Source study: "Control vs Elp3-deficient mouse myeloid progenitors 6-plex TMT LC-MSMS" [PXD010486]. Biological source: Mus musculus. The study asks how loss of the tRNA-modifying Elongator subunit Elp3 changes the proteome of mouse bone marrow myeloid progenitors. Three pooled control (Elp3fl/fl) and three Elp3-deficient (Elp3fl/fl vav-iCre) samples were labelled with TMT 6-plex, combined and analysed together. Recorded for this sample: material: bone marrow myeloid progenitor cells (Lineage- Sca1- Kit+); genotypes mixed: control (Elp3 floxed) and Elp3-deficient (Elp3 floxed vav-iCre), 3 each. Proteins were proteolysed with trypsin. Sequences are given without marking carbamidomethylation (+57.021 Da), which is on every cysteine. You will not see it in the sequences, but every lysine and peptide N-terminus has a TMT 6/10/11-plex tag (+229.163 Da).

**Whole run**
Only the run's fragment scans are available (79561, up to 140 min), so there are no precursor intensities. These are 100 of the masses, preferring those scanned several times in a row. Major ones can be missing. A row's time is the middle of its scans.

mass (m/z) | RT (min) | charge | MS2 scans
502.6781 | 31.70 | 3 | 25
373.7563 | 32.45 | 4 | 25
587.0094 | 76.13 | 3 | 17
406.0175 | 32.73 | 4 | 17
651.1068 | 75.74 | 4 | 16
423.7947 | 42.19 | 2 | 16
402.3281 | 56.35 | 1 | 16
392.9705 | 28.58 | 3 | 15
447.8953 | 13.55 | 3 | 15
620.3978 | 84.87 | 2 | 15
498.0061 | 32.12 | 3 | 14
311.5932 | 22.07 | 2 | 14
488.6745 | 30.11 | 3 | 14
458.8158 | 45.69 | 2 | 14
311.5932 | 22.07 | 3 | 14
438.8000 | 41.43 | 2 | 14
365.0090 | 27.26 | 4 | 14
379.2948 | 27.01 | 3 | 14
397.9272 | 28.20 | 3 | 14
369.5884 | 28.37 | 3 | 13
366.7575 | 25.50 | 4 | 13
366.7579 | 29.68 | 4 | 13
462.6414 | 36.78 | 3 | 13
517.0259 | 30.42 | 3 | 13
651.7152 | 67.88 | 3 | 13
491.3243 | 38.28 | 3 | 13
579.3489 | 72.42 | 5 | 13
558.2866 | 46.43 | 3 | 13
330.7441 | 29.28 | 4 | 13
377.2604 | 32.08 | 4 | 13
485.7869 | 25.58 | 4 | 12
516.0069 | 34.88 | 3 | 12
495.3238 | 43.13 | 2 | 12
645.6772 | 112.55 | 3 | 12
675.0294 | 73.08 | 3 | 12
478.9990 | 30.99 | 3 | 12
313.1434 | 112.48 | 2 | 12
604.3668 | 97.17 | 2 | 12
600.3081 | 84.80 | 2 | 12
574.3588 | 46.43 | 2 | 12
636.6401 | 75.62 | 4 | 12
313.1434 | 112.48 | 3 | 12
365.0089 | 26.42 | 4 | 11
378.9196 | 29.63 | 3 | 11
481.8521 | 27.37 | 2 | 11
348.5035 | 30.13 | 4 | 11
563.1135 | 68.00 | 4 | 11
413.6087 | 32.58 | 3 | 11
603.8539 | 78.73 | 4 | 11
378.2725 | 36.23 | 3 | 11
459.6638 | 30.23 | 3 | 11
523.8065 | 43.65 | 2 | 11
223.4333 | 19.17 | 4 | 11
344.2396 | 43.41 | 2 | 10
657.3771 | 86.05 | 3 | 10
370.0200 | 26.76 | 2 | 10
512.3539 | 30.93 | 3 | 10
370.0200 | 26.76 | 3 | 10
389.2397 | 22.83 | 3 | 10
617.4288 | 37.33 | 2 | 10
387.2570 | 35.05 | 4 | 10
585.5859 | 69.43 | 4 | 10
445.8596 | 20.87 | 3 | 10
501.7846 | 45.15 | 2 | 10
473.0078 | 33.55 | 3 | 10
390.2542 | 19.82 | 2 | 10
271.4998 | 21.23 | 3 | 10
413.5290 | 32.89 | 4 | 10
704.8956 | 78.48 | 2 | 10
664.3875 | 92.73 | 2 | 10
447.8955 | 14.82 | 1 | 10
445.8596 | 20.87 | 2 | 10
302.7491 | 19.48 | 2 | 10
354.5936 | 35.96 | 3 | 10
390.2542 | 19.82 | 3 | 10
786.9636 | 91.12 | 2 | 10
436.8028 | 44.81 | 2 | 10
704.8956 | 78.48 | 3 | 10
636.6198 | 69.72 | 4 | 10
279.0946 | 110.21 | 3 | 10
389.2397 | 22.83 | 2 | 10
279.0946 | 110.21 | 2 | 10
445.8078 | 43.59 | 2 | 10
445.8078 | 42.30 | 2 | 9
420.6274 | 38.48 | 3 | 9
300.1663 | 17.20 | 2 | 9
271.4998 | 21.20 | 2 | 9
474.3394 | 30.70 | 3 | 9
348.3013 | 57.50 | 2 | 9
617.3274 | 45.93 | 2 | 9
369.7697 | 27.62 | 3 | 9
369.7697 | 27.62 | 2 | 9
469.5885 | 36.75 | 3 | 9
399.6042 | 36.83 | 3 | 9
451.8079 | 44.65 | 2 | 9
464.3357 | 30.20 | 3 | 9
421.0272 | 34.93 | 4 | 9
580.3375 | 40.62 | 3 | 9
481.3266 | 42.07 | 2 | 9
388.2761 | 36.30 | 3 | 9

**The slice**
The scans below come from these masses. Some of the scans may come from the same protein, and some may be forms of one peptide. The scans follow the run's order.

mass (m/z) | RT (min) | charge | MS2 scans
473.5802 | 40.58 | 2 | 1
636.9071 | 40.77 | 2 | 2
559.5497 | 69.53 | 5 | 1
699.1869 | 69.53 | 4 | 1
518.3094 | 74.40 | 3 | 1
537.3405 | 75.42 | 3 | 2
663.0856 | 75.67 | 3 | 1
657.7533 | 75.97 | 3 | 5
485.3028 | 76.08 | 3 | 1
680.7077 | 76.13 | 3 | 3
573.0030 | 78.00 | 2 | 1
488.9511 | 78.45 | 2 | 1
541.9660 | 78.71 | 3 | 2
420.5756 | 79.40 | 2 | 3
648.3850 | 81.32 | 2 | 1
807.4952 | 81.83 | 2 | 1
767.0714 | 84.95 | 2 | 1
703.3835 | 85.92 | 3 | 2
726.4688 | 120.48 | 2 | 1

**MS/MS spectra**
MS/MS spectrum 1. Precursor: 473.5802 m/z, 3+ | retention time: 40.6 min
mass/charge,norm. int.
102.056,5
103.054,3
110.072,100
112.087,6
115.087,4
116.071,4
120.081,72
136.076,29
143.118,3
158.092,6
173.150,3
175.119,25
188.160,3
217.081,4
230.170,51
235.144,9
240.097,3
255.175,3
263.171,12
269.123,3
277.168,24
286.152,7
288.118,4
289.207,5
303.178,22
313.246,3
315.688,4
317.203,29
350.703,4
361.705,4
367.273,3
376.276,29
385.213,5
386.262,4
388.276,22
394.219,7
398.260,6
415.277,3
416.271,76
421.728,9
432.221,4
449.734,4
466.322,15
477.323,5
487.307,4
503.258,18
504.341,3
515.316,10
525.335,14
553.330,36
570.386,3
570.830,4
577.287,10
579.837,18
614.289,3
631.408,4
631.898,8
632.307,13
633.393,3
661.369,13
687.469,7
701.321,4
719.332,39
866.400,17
Matches:
1) SVHFSEAEQR	99%
Protein: DNA replication licensing factor MCM7 (Mcm7, Q61881)
Annotated peaks: 102.056 is immonium E, 110.072 is immonium H, 112.087 is immonium R-NH3, 120.081 is immonium F, 158.092 is y1-NH3, 175.119 is y1, 217.081 is int SE, 230.170 is intact tag, 277.168 is b3²⁺, 286.152 is y2-NH3, 288.118 is int SEA, 289.207 is a1, 303.178 is y2, 317.203 is b1, 350.703 is b4²⁺, 385.213 is b5-H2O²⁺, 388.276 is a2, 394.219 is b5²⁺, 398.260 is b2-H2O, 416.271 is b2, 432.221 is y3, 449.734 is b6-H2O²⁺, 503.258 is y4, 525.335 is a3, 553.330 is b3, 614.289 is y5-H2O, 701.321 is y6-H2O, 719.332 is y6, 866.400 is y7

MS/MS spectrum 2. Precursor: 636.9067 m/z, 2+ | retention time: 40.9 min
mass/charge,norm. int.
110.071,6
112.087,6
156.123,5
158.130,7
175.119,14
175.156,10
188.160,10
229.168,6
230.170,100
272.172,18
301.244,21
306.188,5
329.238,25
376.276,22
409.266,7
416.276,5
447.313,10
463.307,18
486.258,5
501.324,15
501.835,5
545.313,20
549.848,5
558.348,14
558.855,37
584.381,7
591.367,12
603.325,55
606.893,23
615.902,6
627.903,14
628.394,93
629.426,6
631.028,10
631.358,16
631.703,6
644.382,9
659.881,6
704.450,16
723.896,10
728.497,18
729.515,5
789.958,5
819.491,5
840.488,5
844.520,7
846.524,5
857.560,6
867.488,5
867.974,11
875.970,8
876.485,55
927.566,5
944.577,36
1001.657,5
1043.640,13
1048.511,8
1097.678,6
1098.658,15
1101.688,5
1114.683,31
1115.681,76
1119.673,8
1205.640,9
Matches:
1) VSEVKPR	98%
Protein: DNA replication licensing factor MCM7 (Mcm7, Q61881)
Annotated peaks: 112.087 is immonium R-NH3, 175.119 is y1, 230.170 is intact tag, 272.172 is y2, 301.244 is a1, 329.238 is b1, 416.276 is b2, 501.324 is b5²⁺, 545.313 is b3, 549.848 is b6²⁺, 627.903 is parent-H2O²⁺, 628.394 is parent-NH3²⁺, 629.426 is y3, 644.382 is b4, 728.497 is y4, 944.577 is y6

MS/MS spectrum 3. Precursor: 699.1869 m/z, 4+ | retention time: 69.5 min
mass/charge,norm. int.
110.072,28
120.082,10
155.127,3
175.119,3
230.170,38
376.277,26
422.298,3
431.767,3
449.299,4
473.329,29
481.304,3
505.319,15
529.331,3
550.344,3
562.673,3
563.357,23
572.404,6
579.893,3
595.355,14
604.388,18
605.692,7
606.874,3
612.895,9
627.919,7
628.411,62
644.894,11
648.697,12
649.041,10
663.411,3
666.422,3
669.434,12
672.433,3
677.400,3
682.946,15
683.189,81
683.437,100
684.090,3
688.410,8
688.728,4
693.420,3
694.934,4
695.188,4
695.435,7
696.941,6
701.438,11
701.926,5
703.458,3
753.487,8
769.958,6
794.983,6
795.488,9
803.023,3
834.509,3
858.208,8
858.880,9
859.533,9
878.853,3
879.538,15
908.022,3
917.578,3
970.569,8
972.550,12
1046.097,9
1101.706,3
Matches:
1) KQM(+15.99)VIDVLHPGKATVPK	99%
Protein: Small ribosomal subunit protein eS24 (Rps24, P62849)
Annotated peaks: 110.072 is immonium H, 230.170 is intact tag, 376.277 is y1, 431.767 is b3²⁺, 473.329 is y2, 481.304 is b4²⁺, 529.331 is b5-NH3²⁺, 572.404 is y3, 579.893 is y7²⁺, 595.355 is b6²⁺, 628.411 is y8²⁺, 644.894 is b7²⁺, 683.189 is parent-CH4SO⁴⁺, 683.437 is parent-CH4SO⁴⁺ M+1, 684.090 is b12³⁺, 694.934 is parent-NH3⁴⁺, 695.188 is parent-NH3⁴⁺ M+1, 695.435 is parent-NH3⁴⁺ M+2, 696.941 is y9²⁺, 701.438 is b8²⁺, 753.487 is y10²⁺, 769.958 is b9²⁺, 803.023 is y11²⁺

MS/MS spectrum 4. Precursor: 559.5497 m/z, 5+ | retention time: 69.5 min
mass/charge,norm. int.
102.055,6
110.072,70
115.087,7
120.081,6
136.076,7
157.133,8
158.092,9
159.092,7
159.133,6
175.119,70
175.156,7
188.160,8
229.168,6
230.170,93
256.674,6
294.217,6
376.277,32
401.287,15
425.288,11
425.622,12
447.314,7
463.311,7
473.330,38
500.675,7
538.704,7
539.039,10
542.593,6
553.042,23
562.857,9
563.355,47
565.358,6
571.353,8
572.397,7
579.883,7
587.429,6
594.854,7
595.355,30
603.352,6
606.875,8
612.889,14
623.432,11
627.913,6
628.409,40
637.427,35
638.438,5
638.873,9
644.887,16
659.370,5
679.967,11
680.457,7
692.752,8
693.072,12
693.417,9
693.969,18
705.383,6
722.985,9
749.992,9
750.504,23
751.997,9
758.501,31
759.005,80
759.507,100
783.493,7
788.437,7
The same neutral mass as scan 3, at another charge and at about the same time. Shared peaks include scan 3's b6²⁺, b7²⁺, y1, y2, y3, y7²⁺ and y8²⁺.
Matches:
1) KQM(+15.99)VIDVLHPGKATVPK	99%
Protein: Small ribosomal subunit protein eS24 (Rps24, P62849)
Annotated peaks: 110.072 is immonium H, 230.170 is intact tag, 294.217 is b1²⁺, 376.277 is y1, 473.330 is y2, 572.397 is y3, 579.883 is y7²⁺, 587.429 is b1, 595.355 is b6²⁺, 628.409 is y8²⁺, 644.887 is b7²⁺, 783.493 is int PGKATV

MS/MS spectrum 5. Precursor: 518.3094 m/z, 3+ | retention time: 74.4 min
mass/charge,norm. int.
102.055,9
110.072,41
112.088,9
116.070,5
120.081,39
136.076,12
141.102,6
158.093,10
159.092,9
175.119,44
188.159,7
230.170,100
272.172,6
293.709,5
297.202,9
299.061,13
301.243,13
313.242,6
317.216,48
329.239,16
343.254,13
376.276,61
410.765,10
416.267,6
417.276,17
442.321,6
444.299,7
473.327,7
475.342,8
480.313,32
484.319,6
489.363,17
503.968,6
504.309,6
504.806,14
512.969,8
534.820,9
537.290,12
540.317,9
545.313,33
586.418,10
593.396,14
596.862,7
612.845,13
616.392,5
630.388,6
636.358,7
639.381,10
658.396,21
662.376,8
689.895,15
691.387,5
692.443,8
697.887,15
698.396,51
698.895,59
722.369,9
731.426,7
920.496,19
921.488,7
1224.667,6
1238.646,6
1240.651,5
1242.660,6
Matches:
1) VSELFDKTR	99%
Protein: Sorting nexin-6 (Snx6, Q6P8X1)
Annotated peaks: 102.055 is immonium E, 112.088 is immonium R-NH3, 120.081 is immonium F, 158.093 is y1-NH3, 175.119 is y1, 230.170 is intact tag, 301.243 is a1, 317.216 is y3²⁺, 329.239 is b1, 416.267 is b2, 504.806 is y6²⁺, 545.313 is b3, 612.845 is y8²⁺, 616.392 is y3-NH3, 639.381 is b7²⁺, 658.396 is b4, 689.895 is b8²⁺, 731.426 is y4-NH3, 920.496 is b6, 1224.667 is y8

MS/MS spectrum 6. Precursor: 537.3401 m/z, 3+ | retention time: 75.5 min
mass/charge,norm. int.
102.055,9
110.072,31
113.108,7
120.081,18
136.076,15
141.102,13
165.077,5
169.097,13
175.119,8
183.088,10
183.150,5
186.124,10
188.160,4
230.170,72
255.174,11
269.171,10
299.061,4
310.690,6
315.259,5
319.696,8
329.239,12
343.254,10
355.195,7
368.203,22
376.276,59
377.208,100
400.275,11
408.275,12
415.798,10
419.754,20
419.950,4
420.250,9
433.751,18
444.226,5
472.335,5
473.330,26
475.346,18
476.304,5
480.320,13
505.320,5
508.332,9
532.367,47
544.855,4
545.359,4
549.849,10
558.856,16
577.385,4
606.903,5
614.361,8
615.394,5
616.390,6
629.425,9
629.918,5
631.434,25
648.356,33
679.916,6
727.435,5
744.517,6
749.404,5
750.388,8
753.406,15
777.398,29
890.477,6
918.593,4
Matches:
1) LGHTDILVGVK	99%
Protein: Exosome complex exonuclease RRP42 (Exosc7, Q9D0M0)
Annotated peaks: 110.072 is immonium H, 230.170 is intact tag, 269.171 is b3²⁺, 310.690 is b4-H2O²⁺, 315.259 is a1, 319.696 is b4²⁺, 343.254 is b1, 368.203 is b5-H2O²⁺, 376.276 is y1, 377.208 is b5²⁺, 400.275 is b2, 433.751 is b6²⁺, 475.346 is y2, 532.367 is y3, 631.434 is y4, 744.517 is y5, 753.406 is b5

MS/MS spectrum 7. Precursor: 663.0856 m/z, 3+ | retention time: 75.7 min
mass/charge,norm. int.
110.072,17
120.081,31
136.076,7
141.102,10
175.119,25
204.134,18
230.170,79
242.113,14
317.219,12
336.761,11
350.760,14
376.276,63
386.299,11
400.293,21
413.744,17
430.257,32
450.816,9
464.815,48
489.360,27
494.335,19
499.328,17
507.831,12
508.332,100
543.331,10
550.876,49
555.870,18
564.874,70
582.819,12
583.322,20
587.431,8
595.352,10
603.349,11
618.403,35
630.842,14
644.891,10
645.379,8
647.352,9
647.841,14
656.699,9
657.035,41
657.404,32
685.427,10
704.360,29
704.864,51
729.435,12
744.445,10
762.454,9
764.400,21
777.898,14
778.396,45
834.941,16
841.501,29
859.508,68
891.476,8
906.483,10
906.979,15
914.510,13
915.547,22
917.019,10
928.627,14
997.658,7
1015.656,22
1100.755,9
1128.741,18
Matches:
1) KLVESLP(+15.99)QEIK	60%
Protein: Large ribosomal subunit protein bL12m (Mrpl12, Q9DB15), if the peptide is right
Annotated peaks: 230.170 is intact tag, 242.113 is int P(+15.99)Q, 350.760 is b2²⁺, 376.276 is y1, 400.293 is b3²⁺, 430.257 is y5²⁺, 464.815 is b4²⁺, 489.360 is y2, 499.328 is b5-H2O²⁺, 508.332 is b5²⁺, 555.870 is b6-H2O²⁺, 564.874 is b6²⁺, 587.431 is b1, 618.403 is y3, 657.404 is parent-NH3³⁺, 685.427 is b8²⁺, 729.435 is y4-NH3, 841.501 is y5-H2O, 859.508 is y5, 928.627 is b4, 1015.656 is b5, 1128.741 is b6

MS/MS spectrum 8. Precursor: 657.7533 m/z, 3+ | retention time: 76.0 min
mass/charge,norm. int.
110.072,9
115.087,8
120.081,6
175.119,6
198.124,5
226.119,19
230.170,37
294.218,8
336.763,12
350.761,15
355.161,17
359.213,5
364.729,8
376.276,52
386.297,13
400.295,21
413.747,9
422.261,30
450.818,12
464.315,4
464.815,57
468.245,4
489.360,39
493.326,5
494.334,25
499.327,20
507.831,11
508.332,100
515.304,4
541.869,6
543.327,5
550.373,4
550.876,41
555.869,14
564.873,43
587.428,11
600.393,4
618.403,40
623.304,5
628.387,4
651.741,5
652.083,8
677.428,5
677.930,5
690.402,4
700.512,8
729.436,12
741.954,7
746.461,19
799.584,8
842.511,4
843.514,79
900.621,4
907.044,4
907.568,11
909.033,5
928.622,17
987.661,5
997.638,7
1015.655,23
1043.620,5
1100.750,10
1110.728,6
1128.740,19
Matches:
1) KLVESLPQEIK	99%
Protein: Large ribosomal subunit protein bL12m (Mrpl12, Q9DB15)
Annotated peaks: 198.124 is int PQ-CO, 226.119 is int PQ, 230.170 is intact tag, 294.218 is b1²⁺, 350.761 is b2²⁺, 355.161 is int PQE, 364.729 is y4-H2O²⁺, 376.276 is y1, 400.295 is b3²⁺, 413.747 is y5-NH3²⁺, 422.261 is y5²⁺, 464.815 is b4²⁺, 468.245 is int LPQE, 489.360 is y2, 499.327 is b5-H2O²⁺, 508.332 is b5²⁺, 555.869 is b6-H2O²⁺, 564.873 is b6²⁺, 587.428 is b1, 600.393 is y3-H2O, 618.403 is y3, 652.083 is parent-NH3³⁺, 677.428 is b8²⁺, 677.930 is b8²⁺ M+1, 700.512 is b2, 729.436 is y4-NH3, 741.954 is b9²⁺, 746.461 is y4, 799.584 is b3, 843.514 is y5, 928.622 is b4, 987.661 is a5, 997.638 is b5-H2O, 1015.655 is b5, 1100.750 is a6, 1110.728 is b6-H2O, 1128.740 is b6

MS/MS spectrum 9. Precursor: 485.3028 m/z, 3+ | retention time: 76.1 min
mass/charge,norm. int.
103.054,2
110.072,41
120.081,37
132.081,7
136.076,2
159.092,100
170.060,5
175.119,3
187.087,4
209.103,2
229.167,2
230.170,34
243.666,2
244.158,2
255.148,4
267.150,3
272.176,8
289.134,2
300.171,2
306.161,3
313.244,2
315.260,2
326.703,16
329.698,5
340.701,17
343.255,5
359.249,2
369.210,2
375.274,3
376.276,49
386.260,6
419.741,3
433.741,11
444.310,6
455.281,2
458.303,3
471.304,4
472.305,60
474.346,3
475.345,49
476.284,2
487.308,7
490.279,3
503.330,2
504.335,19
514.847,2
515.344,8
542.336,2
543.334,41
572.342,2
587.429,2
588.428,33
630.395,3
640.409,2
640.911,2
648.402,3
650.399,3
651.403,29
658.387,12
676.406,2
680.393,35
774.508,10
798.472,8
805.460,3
Matches:
1) LEAHWIVK	99%
Protein: DNA replication licensing factor MCM7 (Mcm7, Q61881)
Annotated peaks: 110.072 is immonium H, 159.092 is immonium W, 209.103 is int AH, 230.170 is intact tag, 272.176 is int WI-CO, 300.171 is int WI, 315.260 is a1, 340.701 is b4²⁺, 343.255 is b1, 359.249 is y1-NH3, 376.276 is y1, 433.741 is b5²⁺, 475.345 is y2, 490.279 is b6²⁺, 515.344 is a3, 543.334 is b3, 588.428 is y3, 680.393 is b4, 774.508 is y4

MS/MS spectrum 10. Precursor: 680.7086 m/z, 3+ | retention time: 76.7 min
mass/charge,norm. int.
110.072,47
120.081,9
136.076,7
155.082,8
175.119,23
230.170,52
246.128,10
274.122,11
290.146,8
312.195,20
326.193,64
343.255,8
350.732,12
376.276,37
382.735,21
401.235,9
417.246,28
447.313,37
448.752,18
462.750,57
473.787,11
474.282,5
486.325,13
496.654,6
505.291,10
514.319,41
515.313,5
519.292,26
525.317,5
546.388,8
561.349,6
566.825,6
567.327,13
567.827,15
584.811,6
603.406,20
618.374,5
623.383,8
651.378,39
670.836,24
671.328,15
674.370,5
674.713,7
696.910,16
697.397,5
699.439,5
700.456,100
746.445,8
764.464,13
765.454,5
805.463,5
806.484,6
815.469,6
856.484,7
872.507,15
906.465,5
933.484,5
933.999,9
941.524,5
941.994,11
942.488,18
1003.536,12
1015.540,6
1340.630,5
Matches:
1) GNIHICLMGDPGVAK	99%
Protein: DNA replication licensing factor MCM7 (Mcm7, Q61881)
Annotated peaks: 110.072 is immonium H, 155.082 is int PG, 230.170 is intact tag, 246.128 is int IC-CO, 274.122 is int IC, 326.193 is b4²⁺, 350.732 is y5²⁺, 376.276 is y1, 382.735 is b5²⁺, 401.235 is b2, 447.313 is y2, 462.750 is b6²⁺, 486.325 is a3, 514.319 is b3, 519.292 is b7²⁺, 546.388 is y3, 584.811 is b8²⁺, 603.406 is y4, 623.383 is a4, 651.378 is b4, 670.836 is b10²⁺, 674.713 is parent-H2O³⁺, 700.456 is y5, 746.445 is b5-H2O, 764.464 is b5, 872.507 is y7, 1003.536 is y8

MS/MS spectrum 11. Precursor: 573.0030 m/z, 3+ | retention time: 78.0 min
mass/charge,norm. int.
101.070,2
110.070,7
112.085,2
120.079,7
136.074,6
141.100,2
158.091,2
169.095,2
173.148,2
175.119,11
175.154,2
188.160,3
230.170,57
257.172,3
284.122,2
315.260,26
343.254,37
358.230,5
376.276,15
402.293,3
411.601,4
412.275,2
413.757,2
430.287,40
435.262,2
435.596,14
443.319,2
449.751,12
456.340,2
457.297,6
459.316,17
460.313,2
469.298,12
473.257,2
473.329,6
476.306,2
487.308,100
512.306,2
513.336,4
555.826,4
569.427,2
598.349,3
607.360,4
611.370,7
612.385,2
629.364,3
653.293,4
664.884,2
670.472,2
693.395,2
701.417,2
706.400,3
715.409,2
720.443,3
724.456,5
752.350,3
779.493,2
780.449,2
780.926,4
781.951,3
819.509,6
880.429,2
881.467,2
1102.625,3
Matches:
1) TQRPADVIFATIR	90%
Protein: DNA replication licensing factor MCM7 (Mcm7, Q61881)
Annotated peaks: 120.079 is immonium F, 158.091 is y1-NH3, 175.119 is y1, 230.170 is intact tag, 449.751 is b6²⁺, 555.826 is b8²⁺, 598.349 is b3-NH3, 607.360 is y5, 629.364 is b9²⁺, 664.884 is b10²⁺, 706.400 is b11-H2O²⁺, 715.409 is b11²⁺, 720.443 is y6, 819.509 is y7, 881.467 is b6-NH3, 1102.625 is y10

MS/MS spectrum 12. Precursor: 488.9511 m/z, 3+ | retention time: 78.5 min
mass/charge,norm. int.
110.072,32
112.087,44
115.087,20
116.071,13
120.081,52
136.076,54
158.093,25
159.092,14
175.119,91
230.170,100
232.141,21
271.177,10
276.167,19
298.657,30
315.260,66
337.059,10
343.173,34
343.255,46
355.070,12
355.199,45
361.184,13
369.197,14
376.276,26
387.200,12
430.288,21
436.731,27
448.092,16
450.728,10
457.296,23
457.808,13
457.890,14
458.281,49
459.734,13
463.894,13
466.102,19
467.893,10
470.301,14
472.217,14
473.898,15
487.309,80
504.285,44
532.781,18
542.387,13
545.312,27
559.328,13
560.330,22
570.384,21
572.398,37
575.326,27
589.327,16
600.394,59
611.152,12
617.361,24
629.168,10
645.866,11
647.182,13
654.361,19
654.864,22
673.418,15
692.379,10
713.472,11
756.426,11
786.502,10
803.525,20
Matches:
1) LDSFRESILR	99%
Protein: Fatty acid synthase (Fasn, P19096)
Annotated peaks: 112.087 is immonium R-NH3, 120.081 is immonium F, 158.093 is y1-NH3, 175.119 is y1, 230.170 is intact tag, 271.177 is y2-NH3, 315.260 is a1, 343.255 is b1, 430.288 is a2, 458.281 is b2, 470.301 is y4-H2O, 504.285 is y8²⁺, 532.781 is b7²⁺, 545.312 is b3, 589.327 is b8²⁺, 617.361 is y5, 645.866 is b9²⁺, 692.379 is b4, 756.426 is y6-NH3

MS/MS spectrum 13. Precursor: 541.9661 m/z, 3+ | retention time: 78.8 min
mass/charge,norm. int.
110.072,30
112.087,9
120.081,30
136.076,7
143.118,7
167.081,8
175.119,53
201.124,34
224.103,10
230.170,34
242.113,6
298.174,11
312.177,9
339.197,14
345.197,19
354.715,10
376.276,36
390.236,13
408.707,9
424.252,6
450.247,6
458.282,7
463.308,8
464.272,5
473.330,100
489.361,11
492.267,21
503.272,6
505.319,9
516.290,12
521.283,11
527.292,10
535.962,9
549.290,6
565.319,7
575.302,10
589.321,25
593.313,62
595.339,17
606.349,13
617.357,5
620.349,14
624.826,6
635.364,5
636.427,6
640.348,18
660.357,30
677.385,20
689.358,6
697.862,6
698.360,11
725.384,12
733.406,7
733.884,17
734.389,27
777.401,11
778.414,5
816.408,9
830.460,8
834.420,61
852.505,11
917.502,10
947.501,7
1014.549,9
Matches:
1) DFTPSGIAGAFRR	99%
Protein: ATP synthase F(0) complex subunit f, mitochondrial (Atp5mf, P56135)
Annotated peaks: 112.087 is immonium R-NH3, 120.081 is immonium F, 175.119 is y1, 224.103 is int PSG-H2O, 230.170 is intact tag, 242.113 is int PSG, 339.197 is y6²⁺, 345.197 is b1, 424.252 is y8²⁺, 464.272 is a2, 492.267 is b2, 516.290 is y10²⁺, 535.962 is parent-H2O³⁺, 565.319 is a3, 575.302 is b3-H2O, 589.321 is y5-NH3, 593.313 is b3, 606.349 is y5, 640.348 is y12²⁺, 660.357 is y6-NH3, 677.385 is y6, 725.384 is b12²⁺, 777.401 is b5, 816.408 is b6-H2O, 830.460 is y8-NH3, 834.420 is b6, 917.502 is y9-NH3, 947.501 is b7, 1014.549 is y10-NH3

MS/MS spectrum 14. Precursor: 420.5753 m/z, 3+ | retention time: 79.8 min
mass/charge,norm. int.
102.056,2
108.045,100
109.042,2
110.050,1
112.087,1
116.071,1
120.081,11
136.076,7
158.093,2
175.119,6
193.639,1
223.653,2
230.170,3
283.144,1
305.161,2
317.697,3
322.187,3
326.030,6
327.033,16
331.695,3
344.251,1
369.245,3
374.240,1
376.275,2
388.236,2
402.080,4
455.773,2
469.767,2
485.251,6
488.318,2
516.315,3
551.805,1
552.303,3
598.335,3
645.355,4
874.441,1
Matches:
1) RFELYFR	99%
Protein: DNA replication licensing factor MCM7 (Mcm7, Q61881)
Annotated peaks: 102.056 is immonium E, 112.087 is immonium R-NH3, 120.081 is immonium F, 136.076 is immonium Y, 158.093 is y1-NH3, 175.119 is y1, 193.639 is b1²⁺, 230.170 is intact tag, 305.161 is y2-NH3, 322.187 is y2, 331.695 is b3²⁺, 388.236 is b4²⁺, 469.767 is b5²⁺, 485.251 is y3, 516.315 is b2-NH3, 598.335 is y4, 645.355 is b3-NH3, 874.441 is y6

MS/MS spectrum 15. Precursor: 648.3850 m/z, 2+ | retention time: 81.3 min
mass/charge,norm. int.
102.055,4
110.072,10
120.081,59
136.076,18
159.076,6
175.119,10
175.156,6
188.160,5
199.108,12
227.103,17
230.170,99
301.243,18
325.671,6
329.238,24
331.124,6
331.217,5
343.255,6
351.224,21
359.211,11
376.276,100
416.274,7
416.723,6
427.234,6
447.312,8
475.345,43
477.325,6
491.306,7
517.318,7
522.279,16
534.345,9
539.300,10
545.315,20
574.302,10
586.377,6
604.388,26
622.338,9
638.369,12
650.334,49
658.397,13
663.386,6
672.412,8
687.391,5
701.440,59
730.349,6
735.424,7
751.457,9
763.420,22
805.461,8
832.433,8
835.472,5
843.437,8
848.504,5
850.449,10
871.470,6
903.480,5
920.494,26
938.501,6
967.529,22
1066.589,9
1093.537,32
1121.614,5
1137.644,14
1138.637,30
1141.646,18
Relative to scan 5, the neutral mass is about 257.15 Da lighter. Shared peaks include scan 5's b1, b2, b3, b4 and b6. Shifted by that mass: that scan's y8 to 967.529 (y6 here).
Matches:
1) VSELFDK	99%
Protein: Sorting nexin-6 (Snx6, Q6P8X1)
Annotated peaks: 102.055 is immonium E, 120.081 is immonium F, 230.170 is intact tag, 301.243 is a1, 329.238 is b1, 376.276 is y1, 416.274 is b2, 491.306 is y2, 517.318 is a3, 545.315 is b3, 638.369 is y3, 658.397 is b4, 751.457 is y4, 805.461 is b5, 920.494 is b6, 967.529 is y6

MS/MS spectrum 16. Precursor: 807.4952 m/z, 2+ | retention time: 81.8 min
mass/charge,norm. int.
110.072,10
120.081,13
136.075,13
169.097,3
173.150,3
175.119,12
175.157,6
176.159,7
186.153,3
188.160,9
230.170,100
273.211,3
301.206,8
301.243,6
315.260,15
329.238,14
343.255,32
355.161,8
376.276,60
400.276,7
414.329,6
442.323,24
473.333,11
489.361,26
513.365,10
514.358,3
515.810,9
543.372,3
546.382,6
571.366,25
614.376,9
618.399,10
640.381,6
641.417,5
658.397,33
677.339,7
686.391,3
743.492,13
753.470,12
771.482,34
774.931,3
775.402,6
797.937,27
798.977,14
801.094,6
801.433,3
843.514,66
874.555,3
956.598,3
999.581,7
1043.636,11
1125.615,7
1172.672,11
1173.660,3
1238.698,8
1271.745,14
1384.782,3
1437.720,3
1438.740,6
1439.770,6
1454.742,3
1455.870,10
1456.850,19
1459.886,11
Against scan 8, this peptide measures about 357.26 Da lighter. The peaks in common include scan 8's y1, y2, y3 and y5. Moved by the same mass: scan 8's b2 to 343.255 (b1 here), b3 to 442.323 (b2 here), b4 to 571.366 (b3 here), b5 to 658.397 (b4 here), b6 to 771.482 (b5 here).
Matches:
1) LVESLPQEIK	99%
Protein: Large ribosomal subunit protein bL12m (Mrpl12, Q9DB15)
Annotated peaks: 230.170 is intact tag, 315.260 is a1, 343.255 is b1, 355.161 is int PQE, 376.276 is y1, 414.329 is a2, 442.323 is b2, 489.361 is y2, 543.372 is a3, 571.366 is b3, 618.399 is y3, 640.381 is b4-H2O, 658.397 is b4, 743.492 is a5, 753.470 is b5-H2O, 771.482 is b5, 798.977 is parent-NH3²⁺, 843.514 is y5, 956.598 is y6, 1043.636 is y7, 1172.672 is y8, 1271.745 is y9

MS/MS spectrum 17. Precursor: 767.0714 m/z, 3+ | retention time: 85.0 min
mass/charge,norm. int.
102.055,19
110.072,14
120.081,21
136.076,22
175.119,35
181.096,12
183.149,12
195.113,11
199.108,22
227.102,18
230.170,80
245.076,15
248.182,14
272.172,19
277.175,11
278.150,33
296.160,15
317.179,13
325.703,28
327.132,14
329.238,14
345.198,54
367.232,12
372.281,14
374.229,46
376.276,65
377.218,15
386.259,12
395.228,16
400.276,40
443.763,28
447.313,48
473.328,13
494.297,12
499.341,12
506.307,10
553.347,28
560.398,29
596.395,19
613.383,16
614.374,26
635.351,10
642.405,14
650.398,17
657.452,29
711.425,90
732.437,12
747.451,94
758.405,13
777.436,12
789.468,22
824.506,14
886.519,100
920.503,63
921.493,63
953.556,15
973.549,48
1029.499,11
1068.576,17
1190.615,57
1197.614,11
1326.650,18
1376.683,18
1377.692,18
Matches:
1) GLPVDIEDEEPEPPPAIPR	99%
Protein: Mitogen-activated protein kinase kinase kinase kinase 1 (Map4k1, P70218)
Annotated peaks: 102.055 is immonium E, 175.119 is y1, 230.170 is intact tag, 272.172 is y2, 277.175 is y5²⁺, 325.703 is y6²⁺, 372.281 is a2, 374.229 is y7²⁺, 400.276 is b2, 553.347 is y5, 596.395 is b4, 650.398 is y6, 711.425 is b5, 747.451 is y7, 824.506 is b6, 953.556 is b7, 973.549 is y9, 1068.576 is b8, 1197.614 is b9

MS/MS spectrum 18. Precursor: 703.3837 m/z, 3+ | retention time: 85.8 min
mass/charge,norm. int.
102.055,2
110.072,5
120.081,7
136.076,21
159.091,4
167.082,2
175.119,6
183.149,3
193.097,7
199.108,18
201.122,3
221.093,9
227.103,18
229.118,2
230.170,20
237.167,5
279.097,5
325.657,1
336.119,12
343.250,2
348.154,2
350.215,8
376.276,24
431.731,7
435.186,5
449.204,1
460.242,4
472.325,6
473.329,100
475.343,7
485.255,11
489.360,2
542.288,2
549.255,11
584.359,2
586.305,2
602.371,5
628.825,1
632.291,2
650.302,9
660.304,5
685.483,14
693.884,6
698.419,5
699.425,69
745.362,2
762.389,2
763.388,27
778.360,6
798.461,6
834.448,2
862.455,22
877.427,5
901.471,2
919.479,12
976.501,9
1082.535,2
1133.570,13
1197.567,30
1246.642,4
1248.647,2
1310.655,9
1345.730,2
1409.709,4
Matches:
1) GM(+15.99)N(+0.98)TLVGYDLVPEPK	98%
Protein: Cytochrome c oxidase subunit 5A, mitochondrial (Cox5a, P12787)
Annotated peaks: 102.055 is immonium E, 136.076 is immonium Y, 193.097 is int GY-CO, 199.108 is int PE-CO, 201.122 is int DL-CO, 221.093 is int GY, 227.103 is int PE, 229.118 is int DL, 230.170 is intact tag, 237.167 is y2²⁺, 279.097 is int YD, 336.119 is int GYD, 350.215 is y4²⁺, 376.276 is y1, 435.186 is int VGYD, 449.204 is int GYDL, 473.329 is y2, 485.255 is b3-CH4SO, 549.255 is b3, 584.359 is y3-H2O, 586.305 is b4-CH4SO, 602.371 is y3, 632.291 is b4-H2O, 650.302 is b4, 699.425 is y4, 763.388 is b5, 798.461 is b6-CH4SO, 862.455 is b6, 901.471 is b7-H2O, 919.479 is b7, 1082.535 is b8, 1133.570 is b9-CH4SO, 1197.567 is b9, 1310.655 is b10, 1345.730 is b11-CH4SO, 1409.709 is b11

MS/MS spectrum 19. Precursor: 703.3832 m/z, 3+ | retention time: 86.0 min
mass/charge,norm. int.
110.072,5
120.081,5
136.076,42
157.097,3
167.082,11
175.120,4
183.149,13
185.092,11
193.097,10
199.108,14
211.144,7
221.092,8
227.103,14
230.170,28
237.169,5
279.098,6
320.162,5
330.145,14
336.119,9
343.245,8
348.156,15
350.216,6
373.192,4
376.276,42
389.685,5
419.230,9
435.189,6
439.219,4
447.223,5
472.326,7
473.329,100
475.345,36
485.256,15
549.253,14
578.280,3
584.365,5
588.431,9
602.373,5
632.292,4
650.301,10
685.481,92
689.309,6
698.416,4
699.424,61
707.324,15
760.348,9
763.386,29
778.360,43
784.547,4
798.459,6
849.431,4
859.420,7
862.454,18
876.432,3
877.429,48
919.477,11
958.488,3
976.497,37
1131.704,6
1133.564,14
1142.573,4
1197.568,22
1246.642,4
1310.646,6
The same precursor as scan 18 and at about the same time. Recurring here: scan 18's b9, b10, y1, y2, y2²⁺, y3, y4 and y4²⁺.
Matches:
1) GM(+15.99)N(+0.98)TLVGYDLVPEPK	98%
Protein: Cytochrome c oxidase subunit 5A, mitochondrial (Cox5a, P12787)
Annotated peaks: 136.076 is immonium Y, 230.170 is intact tag, 237.169 is y2²⁺, 320.162 is int VGY, 336.119 is int GYD, 350.216 is y4²⁺, 376.276 is y1, 435.189 is int VGYD, 473.329 is y2, 485.256 is b3-CH4SO, 549.253 is b3, 584.365 is y3-H2O, 602.373 is y3, 632.292 is b4-H2O, 650.301 is b4, 699.424 is y4, 763.386 is b5, 798.459 is b6-CH4SO, 862.454 is b6, 919.477 is b7, 1133.564 is b9-CH4SO, 1197.568 is b9, 1310.646 is b10

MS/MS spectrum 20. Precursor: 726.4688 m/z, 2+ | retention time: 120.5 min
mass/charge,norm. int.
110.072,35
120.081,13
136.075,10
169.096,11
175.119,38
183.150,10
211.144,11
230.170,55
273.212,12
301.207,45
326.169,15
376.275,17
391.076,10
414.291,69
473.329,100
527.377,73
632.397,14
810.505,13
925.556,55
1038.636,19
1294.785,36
Matches:
1) ALLPWLLLQR	85%
Protein: tRNA (uracil-5-)-methyltransferase homolog A (Trmt2a, Q8BNV1)
Annotated peaks: 175.119 is y1, 183.150 is int LP-CO, 211.144 is int LP, 230.170 is intact tag, 273.212 is a1, 301.207 is b1, 414.291 is b2, 527.377 is b3, 810.505 is b5, 925.556 is y7, 1038.636 is y8

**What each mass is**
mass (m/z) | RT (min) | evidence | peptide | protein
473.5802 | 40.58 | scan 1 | SVHFSEAEQR | Mcm7
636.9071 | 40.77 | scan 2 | VSEVKPR | Mcm7
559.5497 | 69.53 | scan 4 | KQM(+15.99)VIDVLHPGKATVPK | Rps24
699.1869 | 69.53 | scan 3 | KQM(+15.99)VIDVLHPGKATVPK | Rps24
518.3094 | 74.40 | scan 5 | VSELFDKTR | Snx6
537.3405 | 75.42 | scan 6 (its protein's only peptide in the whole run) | LGHTDILVGVK | Exosc7 (rests on one peptide)
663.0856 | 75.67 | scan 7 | KLVESLP(+15.99)QEIK (uncertain) | Mrpl12, if the peptide is right
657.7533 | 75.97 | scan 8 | KLVESLPQEIK | Mrpl12
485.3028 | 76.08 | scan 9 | LEAHWIVK | Mcm7
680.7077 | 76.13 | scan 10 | GNIHICLMGDPGVAK | Mcm7
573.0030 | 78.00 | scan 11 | TQRPADVIFATIR | Mcm7
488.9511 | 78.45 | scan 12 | LDSFRESILR | Fasn
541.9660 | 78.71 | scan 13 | DFTPSGIAGAFRR | Atp5mf
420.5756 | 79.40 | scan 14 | RFELYFR | Mcm7
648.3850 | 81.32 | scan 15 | VSELFDK | Snx6
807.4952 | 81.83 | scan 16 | LVESLPQEIK | Mrpl12
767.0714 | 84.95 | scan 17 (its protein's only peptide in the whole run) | GLPVDIEDEEPEPPPAIPR | Map4k1 (rests on one peptide)
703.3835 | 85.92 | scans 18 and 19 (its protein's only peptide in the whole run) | GM(+15.99)N(+0.98)TLVGYDLVPEPK | Cox5a (rests on one peptide)
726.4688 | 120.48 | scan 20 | ALLPWLLLQR | Trmt2a

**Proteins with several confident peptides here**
- Scans 1, 2, 9, 10, 11 and 14: 6 peptides of DNA replication licensing factor MCM7 (Mcm7, Q61881). These scans cover residues 133-139, 170-176, 298-305, 373-387, 654-666 and 674-683 of its 719 residues.
- Scans 5 and 15: 2 peptides of Sorting nexin-6 (Snx6, Q6P8X1). These scans cover residues 270-278 of its 406 residues.
- Scans 8 and 16: 2 peptides of Large ribosomal subunit protein bL12m (Mrpl12, Q9DB15). These scans cover residues 166-176 of its 201 residues. Scan 7 may belong here too.